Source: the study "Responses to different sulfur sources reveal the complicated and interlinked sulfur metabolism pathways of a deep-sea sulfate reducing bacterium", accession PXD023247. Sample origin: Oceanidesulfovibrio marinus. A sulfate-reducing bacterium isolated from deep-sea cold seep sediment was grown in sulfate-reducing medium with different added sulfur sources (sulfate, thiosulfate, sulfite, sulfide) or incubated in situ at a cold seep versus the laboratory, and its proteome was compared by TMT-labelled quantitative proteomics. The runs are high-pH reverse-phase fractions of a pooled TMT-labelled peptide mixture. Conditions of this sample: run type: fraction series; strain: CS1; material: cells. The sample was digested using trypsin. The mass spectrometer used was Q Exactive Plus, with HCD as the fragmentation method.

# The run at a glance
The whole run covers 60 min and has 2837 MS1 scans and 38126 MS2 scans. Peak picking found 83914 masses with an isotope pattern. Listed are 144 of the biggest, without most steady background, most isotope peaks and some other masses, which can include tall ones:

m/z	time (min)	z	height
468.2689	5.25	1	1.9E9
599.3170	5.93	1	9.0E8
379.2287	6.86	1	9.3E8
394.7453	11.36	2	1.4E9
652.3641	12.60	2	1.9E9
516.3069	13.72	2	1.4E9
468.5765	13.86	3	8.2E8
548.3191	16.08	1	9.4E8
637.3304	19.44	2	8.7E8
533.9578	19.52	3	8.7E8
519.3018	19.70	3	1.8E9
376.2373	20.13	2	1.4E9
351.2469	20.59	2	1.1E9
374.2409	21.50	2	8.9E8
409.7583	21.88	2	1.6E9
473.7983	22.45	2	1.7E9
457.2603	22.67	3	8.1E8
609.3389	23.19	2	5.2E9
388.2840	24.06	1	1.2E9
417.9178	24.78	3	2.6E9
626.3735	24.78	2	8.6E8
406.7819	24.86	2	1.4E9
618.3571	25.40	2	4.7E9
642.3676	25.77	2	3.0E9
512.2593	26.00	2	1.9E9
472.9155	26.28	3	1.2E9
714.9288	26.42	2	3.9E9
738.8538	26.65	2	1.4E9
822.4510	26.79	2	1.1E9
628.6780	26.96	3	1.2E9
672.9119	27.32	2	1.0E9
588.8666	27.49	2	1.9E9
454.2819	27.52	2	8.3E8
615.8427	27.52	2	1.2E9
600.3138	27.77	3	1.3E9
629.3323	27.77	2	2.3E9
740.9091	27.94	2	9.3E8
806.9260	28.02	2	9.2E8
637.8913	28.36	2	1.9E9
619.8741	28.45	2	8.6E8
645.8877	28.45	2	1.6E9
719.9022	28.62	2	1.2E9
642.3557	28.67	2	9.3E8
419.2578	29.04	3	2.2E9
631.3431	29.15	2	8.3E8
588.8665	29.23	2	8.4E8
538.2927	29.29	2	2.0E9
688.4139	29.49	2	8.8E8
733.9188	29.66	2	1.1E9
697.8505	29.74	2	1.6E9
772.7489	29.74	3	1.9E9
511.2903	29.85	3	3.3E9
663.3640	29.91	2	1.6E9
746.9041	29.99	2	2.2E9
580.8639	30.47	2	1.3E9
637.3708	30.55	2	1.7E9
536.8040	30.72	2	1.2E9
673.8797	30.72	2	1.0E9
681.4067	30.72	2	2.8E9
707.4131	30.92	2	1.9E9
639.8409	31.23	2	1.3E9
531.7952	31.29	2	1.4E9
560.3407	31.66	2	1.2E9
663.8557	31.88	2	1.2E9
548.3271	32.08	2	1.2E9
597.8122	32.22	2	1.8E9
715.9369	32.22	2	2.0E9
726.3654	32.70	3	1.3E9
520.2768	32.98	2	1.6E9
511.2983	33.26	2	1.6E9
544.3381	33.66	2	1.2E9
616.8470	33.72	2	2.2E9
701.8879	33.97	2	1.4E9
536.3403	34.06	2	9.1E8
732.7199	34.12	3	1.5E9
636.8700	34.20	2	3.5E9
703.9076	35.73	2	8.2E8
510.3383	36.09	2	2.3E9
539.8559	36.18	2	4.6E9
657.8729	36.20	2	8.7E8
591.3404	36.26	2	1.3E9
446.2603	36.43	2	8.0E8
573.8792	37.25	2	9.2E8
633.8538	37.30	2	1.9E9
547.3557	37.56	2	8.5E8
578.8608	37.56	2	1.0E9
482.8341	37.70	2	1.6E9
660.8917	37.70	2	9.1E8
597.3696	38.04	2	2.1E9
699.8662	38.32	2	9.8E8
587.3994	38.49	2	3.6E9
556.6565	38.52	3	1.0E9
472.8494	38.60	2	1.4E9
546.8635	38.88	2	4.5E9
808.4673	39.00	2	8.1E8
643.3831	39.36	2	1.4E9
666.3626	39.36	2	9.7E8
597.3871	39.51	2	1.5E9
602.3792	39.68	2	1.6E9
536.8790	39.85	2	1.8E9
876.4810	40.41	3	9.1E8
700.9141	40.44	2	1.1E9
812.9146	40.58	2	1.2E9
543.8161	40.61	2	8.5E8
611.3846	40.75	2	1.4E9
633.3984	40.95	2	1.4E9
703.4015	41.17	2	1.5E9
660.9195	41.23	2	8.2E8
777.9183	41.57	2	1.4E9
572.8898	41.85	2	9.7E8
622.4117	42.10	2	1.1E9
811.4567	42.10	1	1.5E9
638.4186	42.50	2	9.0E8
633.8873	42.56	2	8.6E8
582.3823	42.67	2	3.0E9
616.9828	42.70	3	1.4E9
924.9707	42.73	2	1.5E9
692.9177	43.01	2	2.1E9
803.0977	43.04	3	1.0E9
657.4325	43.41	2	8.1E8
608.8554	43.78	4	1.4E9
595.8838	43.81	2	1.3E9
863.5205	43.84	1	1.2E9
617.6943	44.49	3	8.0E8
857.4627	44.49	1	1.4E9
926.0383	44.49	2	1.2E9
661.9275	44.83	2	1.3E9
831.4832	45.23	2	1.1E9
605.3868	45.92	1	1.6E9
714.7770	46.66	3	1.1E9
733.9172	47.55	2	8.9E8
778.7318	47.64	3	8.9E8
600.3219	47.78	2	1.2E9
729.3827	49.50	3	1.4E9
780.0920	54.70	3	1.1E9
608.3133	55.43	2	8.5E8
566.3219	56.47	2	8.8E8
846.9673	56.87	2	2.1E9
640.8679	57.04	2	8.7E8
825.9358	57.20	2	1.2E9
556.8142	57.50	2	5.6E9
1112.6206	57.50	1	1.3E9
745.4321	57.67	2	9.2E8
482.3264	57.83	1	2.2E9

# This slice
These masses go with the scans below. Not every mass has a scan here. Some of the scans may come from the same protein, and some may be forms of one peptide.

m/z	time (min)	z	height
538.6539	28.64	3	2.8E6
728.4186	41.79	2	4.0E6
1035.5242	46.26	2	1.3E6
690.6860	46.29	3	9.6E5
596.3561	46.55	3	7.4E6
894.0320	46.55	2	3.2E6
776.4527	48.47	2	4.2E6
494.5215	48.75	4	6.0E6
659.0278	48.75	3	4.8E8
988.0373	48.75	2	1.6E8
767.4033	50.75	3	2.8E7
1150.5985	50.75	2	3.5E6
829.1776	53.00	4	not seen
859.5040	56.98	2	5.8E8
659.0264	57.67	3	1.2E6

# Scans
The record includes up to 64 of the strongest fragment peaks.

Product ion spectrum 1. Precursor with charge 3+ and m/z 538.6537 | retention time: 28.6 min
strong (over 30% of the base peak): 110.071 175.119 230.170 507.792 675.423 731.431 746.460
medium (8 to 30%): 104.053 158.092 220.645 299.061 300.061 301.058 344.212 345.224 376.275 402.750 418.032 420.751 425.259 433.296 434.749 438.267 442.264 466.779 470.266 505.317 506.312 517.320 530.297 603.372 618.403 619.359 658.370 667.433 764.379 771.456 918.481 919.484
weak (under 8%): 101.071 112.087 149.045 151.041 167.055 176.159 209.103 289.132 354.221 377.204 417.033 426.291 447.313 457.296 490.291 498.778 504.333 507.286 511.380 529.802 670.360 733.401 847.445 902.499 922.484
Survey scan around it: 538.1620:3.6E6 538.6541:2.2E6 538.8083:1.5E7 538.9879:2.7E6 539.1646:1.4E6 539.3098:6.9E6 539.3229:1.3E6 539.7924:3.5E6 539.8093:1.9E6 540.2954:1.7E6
ID: (+229.16)-M(+15.99)LLQHAGLEK(+229.16) (99%)
What each peak is:
immonium Q: 101.071
immonium M: 104.053
immonium H: 110.071
intact tag: 230.170
y1: 376.275
b1: 377.204
b2-64: 426.291
b5(2+): 434.749
y6(2+): 442.264
b6(2+): 470.266
b2: 490.291
b7(2+): 498.778
y2: 505.317
prec-64(3+): 517.320
b3: 603.372
y3: 618.403
b4-64: 667.433
y4: 675.423
b4: 731.431
y5: 746.460
Further peaks fit a co-eluting peptide: (+229.16)-NISNLMR, charge 2, m/z 538.81; its peaks: y1 175.119, b2 457.296, b4 658.370, y6 733.401, b5 771.456, b6 902.499

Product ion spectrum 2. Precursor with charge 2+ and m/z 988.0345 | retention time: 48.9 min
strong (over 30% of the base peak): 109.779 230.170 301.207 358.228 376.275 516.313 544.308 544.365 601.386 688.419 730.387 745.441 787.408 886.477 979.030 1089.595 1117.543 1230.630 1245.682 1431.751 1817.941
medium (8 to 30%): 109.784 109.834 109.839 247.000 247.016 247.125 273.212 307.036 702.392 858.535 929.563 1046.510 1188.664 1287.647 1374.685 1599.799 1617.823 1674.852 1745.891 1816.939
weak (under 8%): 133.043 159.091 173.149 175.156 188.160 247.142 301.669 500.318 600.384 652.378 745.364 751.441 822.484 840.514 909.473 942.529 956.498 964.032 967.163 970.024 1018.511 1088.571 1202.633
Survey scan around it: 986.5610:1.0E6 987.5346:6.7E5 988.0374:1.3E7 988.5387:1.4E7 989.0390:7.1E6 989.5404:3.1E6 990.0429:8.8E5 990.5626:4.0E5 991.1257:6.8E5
ID: (+229.16)-AGWWGVC(+57.02)ALGSGPAK(+229.16) (99%)
What each peak is:
immonium C(cam): 133.043
immonium W: 159.091
intact tag: 230.170
a1: 273.212
b1: 301.207
b2: 358.228
y1: 376.275
a3: 516.313
b3: 544.308
y3: 544.365
y4: 601.386
y5: 688.419
a4: 702.392
b4: 730.387
y6: 745.441
b5: 787.408
y7-18: 840.514
b6: 886.477
y8: 929.563
prec-18(2+): 979.030
a7: 1018.511
b7: 1046.510
y9: 1089.595
b8: 1117.543
y10: 1188.664
a9: 1202.633
b9: 1230.630
y11: 1245.682
b10: 1287.647
b11: 1374.685
y12: 1431.751
b14: 1599.799
y14: 1674.852

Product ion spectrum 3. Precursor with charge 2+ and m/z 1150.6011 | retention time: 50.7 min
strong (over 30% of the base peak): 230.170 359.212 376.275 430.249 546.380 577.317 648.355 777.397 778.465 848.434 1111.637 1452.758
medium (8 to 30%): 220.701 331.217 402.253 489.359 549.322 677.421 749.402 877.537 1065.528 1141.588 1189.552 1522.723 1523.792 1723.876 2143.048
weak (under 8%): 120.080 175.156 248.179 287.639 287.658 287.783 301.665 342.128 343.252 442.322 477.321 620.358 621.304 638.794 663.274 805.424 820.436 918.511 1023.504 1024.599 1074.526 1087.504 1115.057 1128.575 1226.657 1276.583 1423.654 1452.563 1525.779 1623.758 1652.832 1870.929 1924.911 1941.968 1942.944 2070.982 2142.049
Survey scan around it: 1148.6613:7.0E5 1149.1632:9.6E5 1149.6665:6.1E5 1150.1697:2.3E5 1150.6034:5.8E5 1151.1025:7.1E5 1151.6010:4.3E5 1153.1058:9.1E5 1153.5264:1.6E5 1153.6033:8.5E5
ID: (+229.16)-EAFAEAPQ(+0.98)DSFVTMGIK(+229.16) (98%)
What each peak is:
immonium F: 120.080
intact tag: 230.170
a1: 331.217
int. PQ(+0.98)D: 342.128
b1: 359.212
y1: 376.275
a2: 402.253
b2: 430.249
y2: 489.359
y3: 546.380
a3: 549.322
b3: 577.317
a4: 620.358
b4: 648.355
y4: 677.421
a5: 749.402
b5: 777.397
y5: 778.465
a6: 820.436
b6: 848.434
y6: 877.537
y7: 1024.599
b8: 1074.526
y8: 1111.637
prec-18(2+): 1141.588
b9: 1189.552
y9: 1226.657
b10: 1276.583
b11: 1423.654
y11: 1452.758
b12: 1522.723
y12: 1523.792
b13: 1623.758
y13: 1652.832
y14: 1723.876
y15: 1870.929
b16: 1924.911
y16: 1941.968

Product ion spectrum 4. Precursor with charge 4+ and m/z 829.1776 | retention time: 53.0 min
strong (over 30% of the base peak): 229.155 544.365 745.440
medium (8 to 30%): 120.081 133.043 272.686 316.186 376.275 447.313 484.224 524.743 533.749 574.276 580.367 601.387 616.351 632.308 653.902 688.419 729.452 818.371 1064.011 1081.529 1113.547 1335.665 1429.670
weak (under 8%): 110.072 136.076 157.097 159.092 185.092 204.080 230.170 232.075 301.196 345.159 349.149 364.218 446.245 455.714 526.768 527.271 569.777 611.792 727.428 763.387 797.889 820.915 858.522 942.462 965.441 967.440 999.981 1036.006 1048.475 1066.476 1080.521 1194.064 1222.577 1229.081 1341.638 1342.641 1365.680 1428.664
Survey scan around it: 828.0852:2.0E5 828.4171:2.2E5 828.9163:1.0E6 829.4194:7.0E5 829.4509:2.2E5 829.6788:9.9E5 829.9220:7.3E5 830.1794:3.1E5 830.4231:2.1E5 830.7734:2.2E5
Relative to scan 2, the neutral mass is about 1338.63 Da heavier. Shared peaks include scan 2's y1, y3, y4, y5 and y6.
ID: (+229.16)-TDANGEFTVGIPHAGWWGVC(+57.02)ALGSGPAK(+229.16) (90%)
What each peak is:
immonium H: 110.072
immonium F: 120.081
immonium C(cam): 133.043
immonium W: 159.092
intact tag: 230.170
y3(2+): 272.686
y4(2+): 301.196
int. C(+57.02)AL: 345.159
y6-18(2+): 364.218
y1: 376.275
b2: 446.245
y2: 447.313
y3: 544.365
y4: 601.387
y5: 688.419
y6-18: 727.428
y6: 745.440
y7: 858.522
b8-17: 1048.475

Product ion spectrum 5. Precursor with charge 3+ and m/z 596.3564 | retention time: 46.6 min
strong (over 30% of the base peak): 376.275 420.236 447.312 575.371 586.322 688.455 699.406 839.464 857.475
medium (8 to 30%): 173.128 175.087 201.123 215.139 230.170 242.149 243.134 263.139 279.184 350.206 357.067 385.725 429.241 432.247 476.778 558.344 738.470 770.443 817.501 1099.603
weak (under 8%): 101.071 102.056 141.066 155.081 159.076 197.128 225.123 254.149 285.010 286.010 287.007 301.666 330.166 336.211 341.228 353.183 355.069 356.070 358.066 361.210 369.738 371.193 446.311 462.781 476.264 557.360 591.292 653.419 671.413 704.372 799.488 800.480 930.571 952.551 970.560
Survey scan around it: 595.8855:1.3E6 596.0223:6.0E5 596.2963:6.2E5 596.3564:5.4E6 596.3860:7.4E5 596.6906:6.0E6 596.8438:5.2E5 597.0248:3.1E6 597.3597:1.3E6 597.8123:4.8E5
ID: (+229.16)-MAPGLASIELQAK(+229.16) (99%)
What each peak is:
immonium Q: 101.071
immonium E: 102.056
int. AS-18: 141.066
int. PG: 155.081
int. AS: 159.076
int. SI-28: 173.128
int. SI: 201.123
int. IE-28: 215.139
int. IE-18: 225.123
intact tag: 230.170
int. LQ: 242.149
int. IE: 243.134
int. SIE: 330.166
int. ELQ-18: 353.183
b1: 361.210
int. ELQ: 371.193
y1: 376.275
b2: 432.247
y2: 447.312
y3-18: 557.360
y3-17: 558.344
y3: 575.371
b4: 586.322
a5: 671.413
y4: 688.455
b5: 699.406
b6: 770.443
y5-18: 799.488
y5: 817.501
b7-18: 839.464
b7: 857.475
b8-18: 952.551
b8: 970.560
b9: 1099.603

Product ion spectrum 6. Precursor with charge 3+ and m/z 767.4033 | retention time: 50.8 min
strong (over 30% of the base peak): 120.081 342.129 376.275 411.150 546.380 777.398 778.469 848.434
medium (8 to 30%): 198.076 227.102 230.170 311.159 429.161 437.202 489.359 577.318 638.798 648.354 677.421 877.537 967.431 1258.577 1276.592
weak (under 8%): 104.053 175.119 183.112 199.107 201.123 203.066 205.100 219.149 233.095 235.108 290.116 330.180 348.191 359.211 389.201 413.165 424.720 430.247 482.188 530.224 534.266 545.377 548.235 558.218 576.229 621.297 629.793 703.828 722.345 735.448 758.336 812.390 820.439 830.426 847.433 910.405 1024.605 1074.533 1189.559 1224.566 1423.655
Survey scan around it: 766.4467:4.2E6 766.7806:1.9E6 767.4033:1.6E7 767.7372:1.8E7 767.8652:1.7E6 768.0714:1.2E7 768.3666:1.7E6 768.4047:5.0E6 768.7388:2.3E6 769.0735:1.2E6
Same neutral mass as scan 3, in a different charge state and at about the same time. Shared peaks include that scan's b11, y1, y2, y3, y4, y5, y6 and y7.
ID: (+229.16)-EAFAEAPQ(+0.98)DSFVTMGIK(+229.16) (98%)
What each peak is:
immonium M: 104.053
immonium F: 120.081
int. VT-18: 183.112
int. PQ(+0.98)-28: 199.107
int. VT: 201.123
int. DS: 203.066
int. TM-28: 205.100
int. PQ(+0.98): 227.102
intact tag: 230.170
int. TM: 233.095
int. SF: 235.108
int. TMG: 290.116
int. FVT-18: 330.180
int. PQ(+0.98)D: 342.129
int. FVT: 348.191
b1: 359.211
y1: 376.275
int. APQ(+0.98)D: 413.165
int. PQ(+0.98)DS: 429.161
b2: 430.247
y2: 489.359
y3: 546.380
int. PQ(+0.98)DSF: 576.229
b3: 577.318
b4: 648.354
y4: 677.421
b5: 777.398
y5: 778.469
a6: 820.439
b6-18: 830.426
b6: 848.434
y6: 877.537
y7: 1024.605
b8: 1074.533
b9: 1189.559
b10-18: 1258.577
b10: 1276.592
b11: 1423.655

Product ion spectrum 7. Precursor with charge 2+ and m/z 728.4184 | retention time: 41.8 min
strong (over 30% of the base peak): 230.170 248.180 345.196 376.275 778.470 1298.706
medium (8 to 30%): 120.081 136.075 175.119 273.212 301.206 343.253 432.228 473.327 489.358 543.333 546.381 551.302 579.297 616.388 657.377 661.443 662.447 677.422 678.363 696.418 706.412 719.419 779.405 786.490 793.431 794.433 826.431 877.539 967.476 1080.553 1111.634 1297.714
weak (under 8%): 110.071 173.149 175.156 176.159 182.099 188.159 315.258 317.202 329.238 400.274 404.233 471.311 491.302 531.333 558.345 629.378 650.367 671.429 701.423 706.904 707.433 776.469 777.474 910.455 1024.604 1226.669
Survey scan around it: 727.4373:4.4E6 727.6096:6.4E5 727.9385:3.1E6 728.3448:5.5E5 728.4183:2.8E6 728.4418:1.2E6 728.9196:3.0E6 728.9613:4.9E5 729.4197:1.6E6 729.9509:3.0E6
Compared with scan 3, the neutral mass is about 844.37 Da lighter. Recurring here: that scan's y1, y2, y3, y4, y5, y6, y7 and y8. Shifted by that mass: scan 3's b9 to 345.196 (b1 here), b10 to 432.228 (b2 here), b11 to 579.297 (b3 here), b12 to 678.363 (b4 here), b13 to 779.405 (b5 here).
ID: (+229.16)-DSFVTMGIK(+229.16) (99%)
What each peak is:
immonium F: 120.081
intact tag: 230.170
a1: 317.202
b1: 345.196
y1: 376.275
a2: 404.233
b2: 432.228
y2: 489.358
y3: 546.381
a3: 551.302
b3: 579.297
a4: 650.367
y4: 677.422
b4: 678.363
prec-18(2+): 719.419
y5: 778.470
b5: 779.405
y6: 877.539
b6: 910.455
b7: 967.476
y7: 1024.604
b8: 1080.553
y8: 1111.634

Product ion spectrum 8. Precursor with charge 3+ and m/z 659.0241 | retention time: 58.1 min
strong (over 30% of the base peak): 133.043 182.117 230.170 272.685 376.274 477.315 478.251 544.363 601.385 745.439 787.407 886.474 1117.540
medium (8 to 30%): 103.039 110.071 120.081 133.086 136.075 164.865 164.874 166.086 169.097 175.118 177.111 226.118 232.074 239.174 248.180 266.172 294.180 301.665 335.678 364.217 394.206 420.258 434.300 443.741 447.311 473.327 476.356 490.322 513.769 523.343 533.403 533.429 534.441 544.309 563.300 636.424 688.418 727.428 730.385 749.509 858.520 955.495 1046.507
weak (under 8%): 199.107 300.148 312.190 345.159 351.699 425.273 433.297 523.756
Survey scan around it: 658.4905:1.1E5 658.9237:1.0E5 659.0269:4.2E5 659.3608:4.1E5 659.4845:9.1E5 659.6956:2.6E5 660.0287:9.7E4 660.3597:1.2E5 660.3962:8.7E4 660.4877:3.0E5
The same neutral mass as scan 2, at another charge, but 9 min later. The peaks in common include that scan's b6, b7, b8, y1, y3, y4, y5 and y6.
ID: (+229.16)-AGWWGVC(+57.02)ALGSGPAK(+229.16) (99%)
What each peak is:
immonium C(cam): 133.043
int. PA: 169.097
int. GPA: 226.118
intact tag: 230.170
int. C(+57.02)A: 232.074
y3(2+): 272.685
int. C(+57.02)AL: 345.159
y6-18(2+): 364.217
y1: 376.274
y2: 447.311
b3: 544.309
y3: 544.363
y4: 601.385
y5: 688.418
y6-18: 727.428
b4: 730.385
y6: 745.439
b5: 787.407
y7: 858.520
b6: 886.474
b7: 1046.507
b8: 1117.540

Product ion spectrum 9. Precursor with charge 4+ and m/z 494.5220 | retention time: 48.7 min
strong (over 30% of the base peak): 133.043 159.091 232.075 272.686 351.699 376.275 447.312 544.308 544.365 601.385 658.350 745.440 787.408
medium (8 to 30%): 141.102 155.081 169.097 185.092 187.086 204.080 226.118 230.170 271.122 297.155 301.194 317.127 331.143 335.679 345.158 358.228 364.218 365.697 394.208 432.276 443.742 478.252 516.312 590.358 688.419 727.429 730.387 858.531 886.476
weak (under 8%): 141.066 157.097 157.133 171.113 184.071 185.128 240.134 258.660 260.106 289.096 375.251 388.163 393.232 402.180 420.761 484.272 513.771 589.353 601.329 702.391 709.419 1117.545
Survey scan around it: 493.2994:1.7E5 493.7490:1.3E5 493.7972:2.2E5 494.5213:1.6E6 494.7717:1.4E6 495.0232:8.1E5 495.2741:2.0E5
The same neutral mass as scan 2, in a different charge state and at about the same time. Recurring here: scan 2's b5, b6, b8, y1, y3, y4, y5 and y6.
ID: (+229.16)-AGWWGVC(+57.02)ALGSGPAK(+229.16) (99%)
What each peak is:
immonium C(cam): 133.043
int. PA-28: 141.102
int. GP: 155.081
int. GV: 157.097
int. AL-28: 157.133
immonium W: 159.091
int. PA: 169.097
int. LG: 171.113
int. AL: 185.128
int. C(+57.02)A-28: 204.080
int. GPA: 226.118
intact tag: 230.170
int. C(+57.02)A: 232.075
int. VC(+57.02): 260.106
y3(2+): 272.686
y4(2+): 301.194
int. GVC(+57.02): 317.127
int. VC(+57.02)A: 331.143
int. C(+57.02)AL: 345.158
b2: 358.228
y6-18(2+): 364.218
y1: 376.275
int. GVC(+57.02)A: 388.163
int. C(+57.02)ALG: 402.180
y7-18(2+): 420.761
y2: 447.312
a3: 516.312
b3: 544.308
y3: 544.365
y4: 601.385
y5: 688.419
a4: 702.391
y6-18: 727.429
b4: 730.387
y6: 745.440
b5: 787.408
y7: 858.531
b6: 886.476
b8: 1117.545

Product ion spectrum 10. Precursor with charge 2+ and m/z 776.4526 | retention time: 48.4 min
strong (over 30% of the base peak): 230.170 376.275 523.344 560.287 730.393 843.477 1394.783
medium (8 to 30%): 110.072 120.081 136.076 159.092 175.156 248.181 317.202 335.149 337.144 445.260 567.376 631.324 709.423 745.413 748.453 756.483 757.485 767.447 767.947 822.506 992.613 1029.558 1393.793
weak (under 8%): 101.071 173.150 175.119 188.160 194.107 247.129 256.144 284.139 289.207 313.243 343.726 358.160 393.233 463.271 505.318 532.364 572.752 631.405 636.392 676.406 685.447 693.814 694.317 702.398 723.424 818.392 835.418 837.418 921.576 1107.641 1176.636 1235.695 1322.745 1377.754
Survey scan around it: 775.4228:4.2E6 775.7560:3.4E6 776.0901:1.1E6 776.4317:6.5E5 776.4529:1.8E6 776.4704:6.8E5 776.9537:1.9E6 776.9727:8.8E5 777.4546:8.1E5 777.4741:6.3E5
ID: (+229.16)-SQDAVLWFK(+229.16) (99%)
What each peak is:
immonium Q: 101.071
immonium F: 120.081
immonium W: 159.092
intact tag: 230.170
a1: 289.207
b1: 317.202
y1: 376.275
b2: 445.260
y2: 523.344
b3: 560.287
b4: 631.324
a5: 702.398
y3: 709.423
b5: 730.393
prec-18(2+): 767.447
prec-18(2+) iso1: 767.947
y4: 822.506
b6: 843.477
y5: 921.576
y6: 992.613
b7: 1029.558
y7: 1107.641
y8: 1235.695

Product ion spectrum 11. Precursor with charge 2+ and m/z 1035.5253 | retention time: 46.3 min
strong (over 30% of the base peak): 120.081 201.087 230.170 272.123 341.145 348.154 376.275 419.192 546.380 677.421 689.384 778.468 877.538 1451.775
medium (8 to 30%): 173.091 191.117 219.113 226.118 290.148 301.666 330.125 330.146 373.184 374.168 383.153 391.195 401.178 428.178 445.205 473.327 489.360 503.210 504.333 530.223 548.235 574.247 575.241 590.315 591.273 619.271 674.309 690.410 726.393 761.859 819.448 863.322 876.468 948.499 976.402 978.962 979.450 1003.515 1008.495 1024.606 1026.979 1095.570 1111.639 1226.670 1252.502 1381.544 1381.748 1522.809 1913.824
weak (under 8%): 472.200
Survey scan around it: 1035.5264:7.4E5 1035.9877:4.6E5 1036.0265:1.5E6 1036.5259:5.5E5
Relative to scan 3, the neutral mass is about 230.15 Da lighter. The peaks in common include that scan's y2, y3, y4, y5, y6, y7, y8 and y9.
ID: EAFAEAPQDSFVTMGIK(+229.16) (99%)
What each peak is:
immonium F: 120.081
a2: 173.091
int. AF-28: 191.117
b2: 201.087
int. AF: 219.113
int. PQ: 226.118
intact tag: 230.170
int. AEA: 272.123
int. AFA: 290.148
b3-18: 330.146
int. PQD: 341.145
b3: 348.154
y1: 376.275
a4: 391.195
b4-18: 401.178
b4: 419.192
int. PQDS: 428.178
y2: 489.360
b5-18: 530.223
y3: 546.380
b5: 548.235
int. PQDSF: 575.241
a6: 591.273
b6: 619.271
int. PQDSFV: 674.309
y4: 677.421
y11(2+): 726.393
y5: 778.468
y6: 877.538
y7: 1024.606
y8: 1111.639
y9: 1226.670
y11: 1451.775
y12: 1522.809

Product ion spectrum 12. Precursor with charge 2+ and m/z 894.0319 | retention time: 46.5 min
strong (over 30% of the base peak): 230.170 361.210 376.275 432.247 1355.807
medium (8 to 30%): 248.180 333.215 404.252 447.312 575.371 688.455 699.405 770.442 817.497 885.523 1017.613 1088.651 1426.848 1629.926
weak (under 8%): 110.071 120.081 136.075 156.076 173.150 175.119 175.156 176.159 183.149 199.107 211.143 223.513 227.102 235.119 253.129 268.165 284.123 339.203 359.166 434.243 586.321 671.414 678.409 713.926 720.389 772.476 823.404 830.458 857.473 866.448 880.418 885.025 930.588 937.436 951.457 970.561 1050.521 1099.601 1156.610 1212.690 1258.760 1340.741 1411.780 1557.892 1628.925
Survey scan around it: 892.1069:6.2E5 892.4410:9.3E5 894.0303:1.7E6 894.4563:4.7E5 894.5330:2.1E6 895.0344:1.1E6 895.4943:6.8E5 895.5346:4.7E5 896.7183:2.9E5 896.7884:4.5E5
Same neutral mass as scan 5, at another charge and at about the same time. Shared peaks include scan 5's b7, b8, b9, y1, y2, y3, y4 and y5.
ID: (+229.16)-MAPGLASIELQAK(+229.16) (99%)
What each peak is:
intact tag: 230.170
int. PGL: 268.165
a1: 333.215
int. APGL: 339.203
b1: 361.210
y1: 376.275
a2: 404.252
b2: 432.247
y2: 447.312
y3: 575.371
b4: 586.321
a5: 671.414
y11(2+): 678.409
y4: 688.455
b5: 699.405
y12(2+): 713.926
b6: 770.442
y5: 817.497
b7: 857.473
prec-18(2+): 885.025
prec-17(2+): 885.523
y6: 930.588
b8: 970.561
y7: 1017.613
y8: 1088.651
b9: 1099.601
b10: 1212.690
y10: 1258.760
b11: 1340.741
y11: 1355.807
b12: 1411.780
y12: 1426.848

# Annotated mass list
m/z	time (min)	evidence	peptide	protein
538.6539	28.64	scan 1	(+229.16)-M(+15.99)LLQHAGLEK(+229.16)	fabF
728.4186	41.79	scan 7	(+229.16)-DSFVTMGIK(+229.16)	DUF4198 domain-containing protein (A0A6P1ZCS2)
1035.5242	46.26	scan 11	EAFAEAPQDSFVTMGIK(+229.16)	DUF4198 domain-containing protein (A0A6P1ZCS2)
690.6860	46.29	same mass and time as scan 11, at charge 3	EAFAEAPQDSFVTMGIK(+229.16)	DUF4198 domain-containing protein (A0A6P1ZCS2)
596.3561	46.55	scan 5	(+229.16)-MAPGLASIELQAK(+229.16)	fabF
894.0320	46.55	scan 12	(+229.16)-MAPGLASIELQAK(+229.16)	fabF
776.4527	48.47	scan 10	(+229.16)-SQDAVLWFK(+229.16)	DUF4198 domain-containing protein (A0A6P1ZCS2)
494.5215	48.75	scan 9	(+229.16)-AGWWGVC(+57.02)ALGSGPAK(+229.16)	DUF4198 domain-containing protein (A0A6P1ZCS2)
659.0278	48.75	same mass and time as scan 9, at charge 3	(+229.16)-AGWWGVC(+57.02)ALGSGPAK(+229.16)	DUF4198 domain-containing protein (A0A6P1ZCS2)
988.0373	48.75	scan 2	(+229.16)-AGWWGVC(+57.02)ALGSGPAK(+229.16)	DUF4198 domain-containing protein (A0A6P1ZCS2)
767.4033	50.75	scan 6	(+229.16)-EAFAEAPQ(+0.98)DSFVTMGIK(+229.16)	DUF4198 domain-containing protein (A0A6P1ZCS2)
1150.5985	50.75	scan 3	(+229.16)-EAFAEAPQ(+0.98)DSFVTMGIK(+229.16)	DUF4198 domain-containing protein (A0A6P1ZCS2)
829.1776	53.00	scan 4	(+229.16)-TDANGEFTVGIPHAGWWGVC(+57.02)ALGSGPAK(+229.16)	DUF4198 domain-containing protein (A0A6P1ZCS2)
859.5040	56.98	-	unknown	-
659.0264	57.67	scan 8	(+229.16)-AGWWGVC(+57.02)ALGSGPAK(+229.16)	DUF4198 domain-containing protein (A0A6P1ZCS2)

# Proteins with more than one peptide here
- Scans 1, 5 and 12: 2 peptides of 3-oxoacyl-[acyl-carrier-protein] synthase 2 (fabF, A0A6P1ZNP1). These scans cover residues 84-93 and 143-155 of its 415 residues.
- Scans 2, 3, 4, 6, 7, 8, 9, 10 and 11: 5 peptides of DUF4198 domain-containing protein (DQK91_18590, A0A6P1ZCS2). These scans cover residues 208-252 and 260-268 of its 273 residues.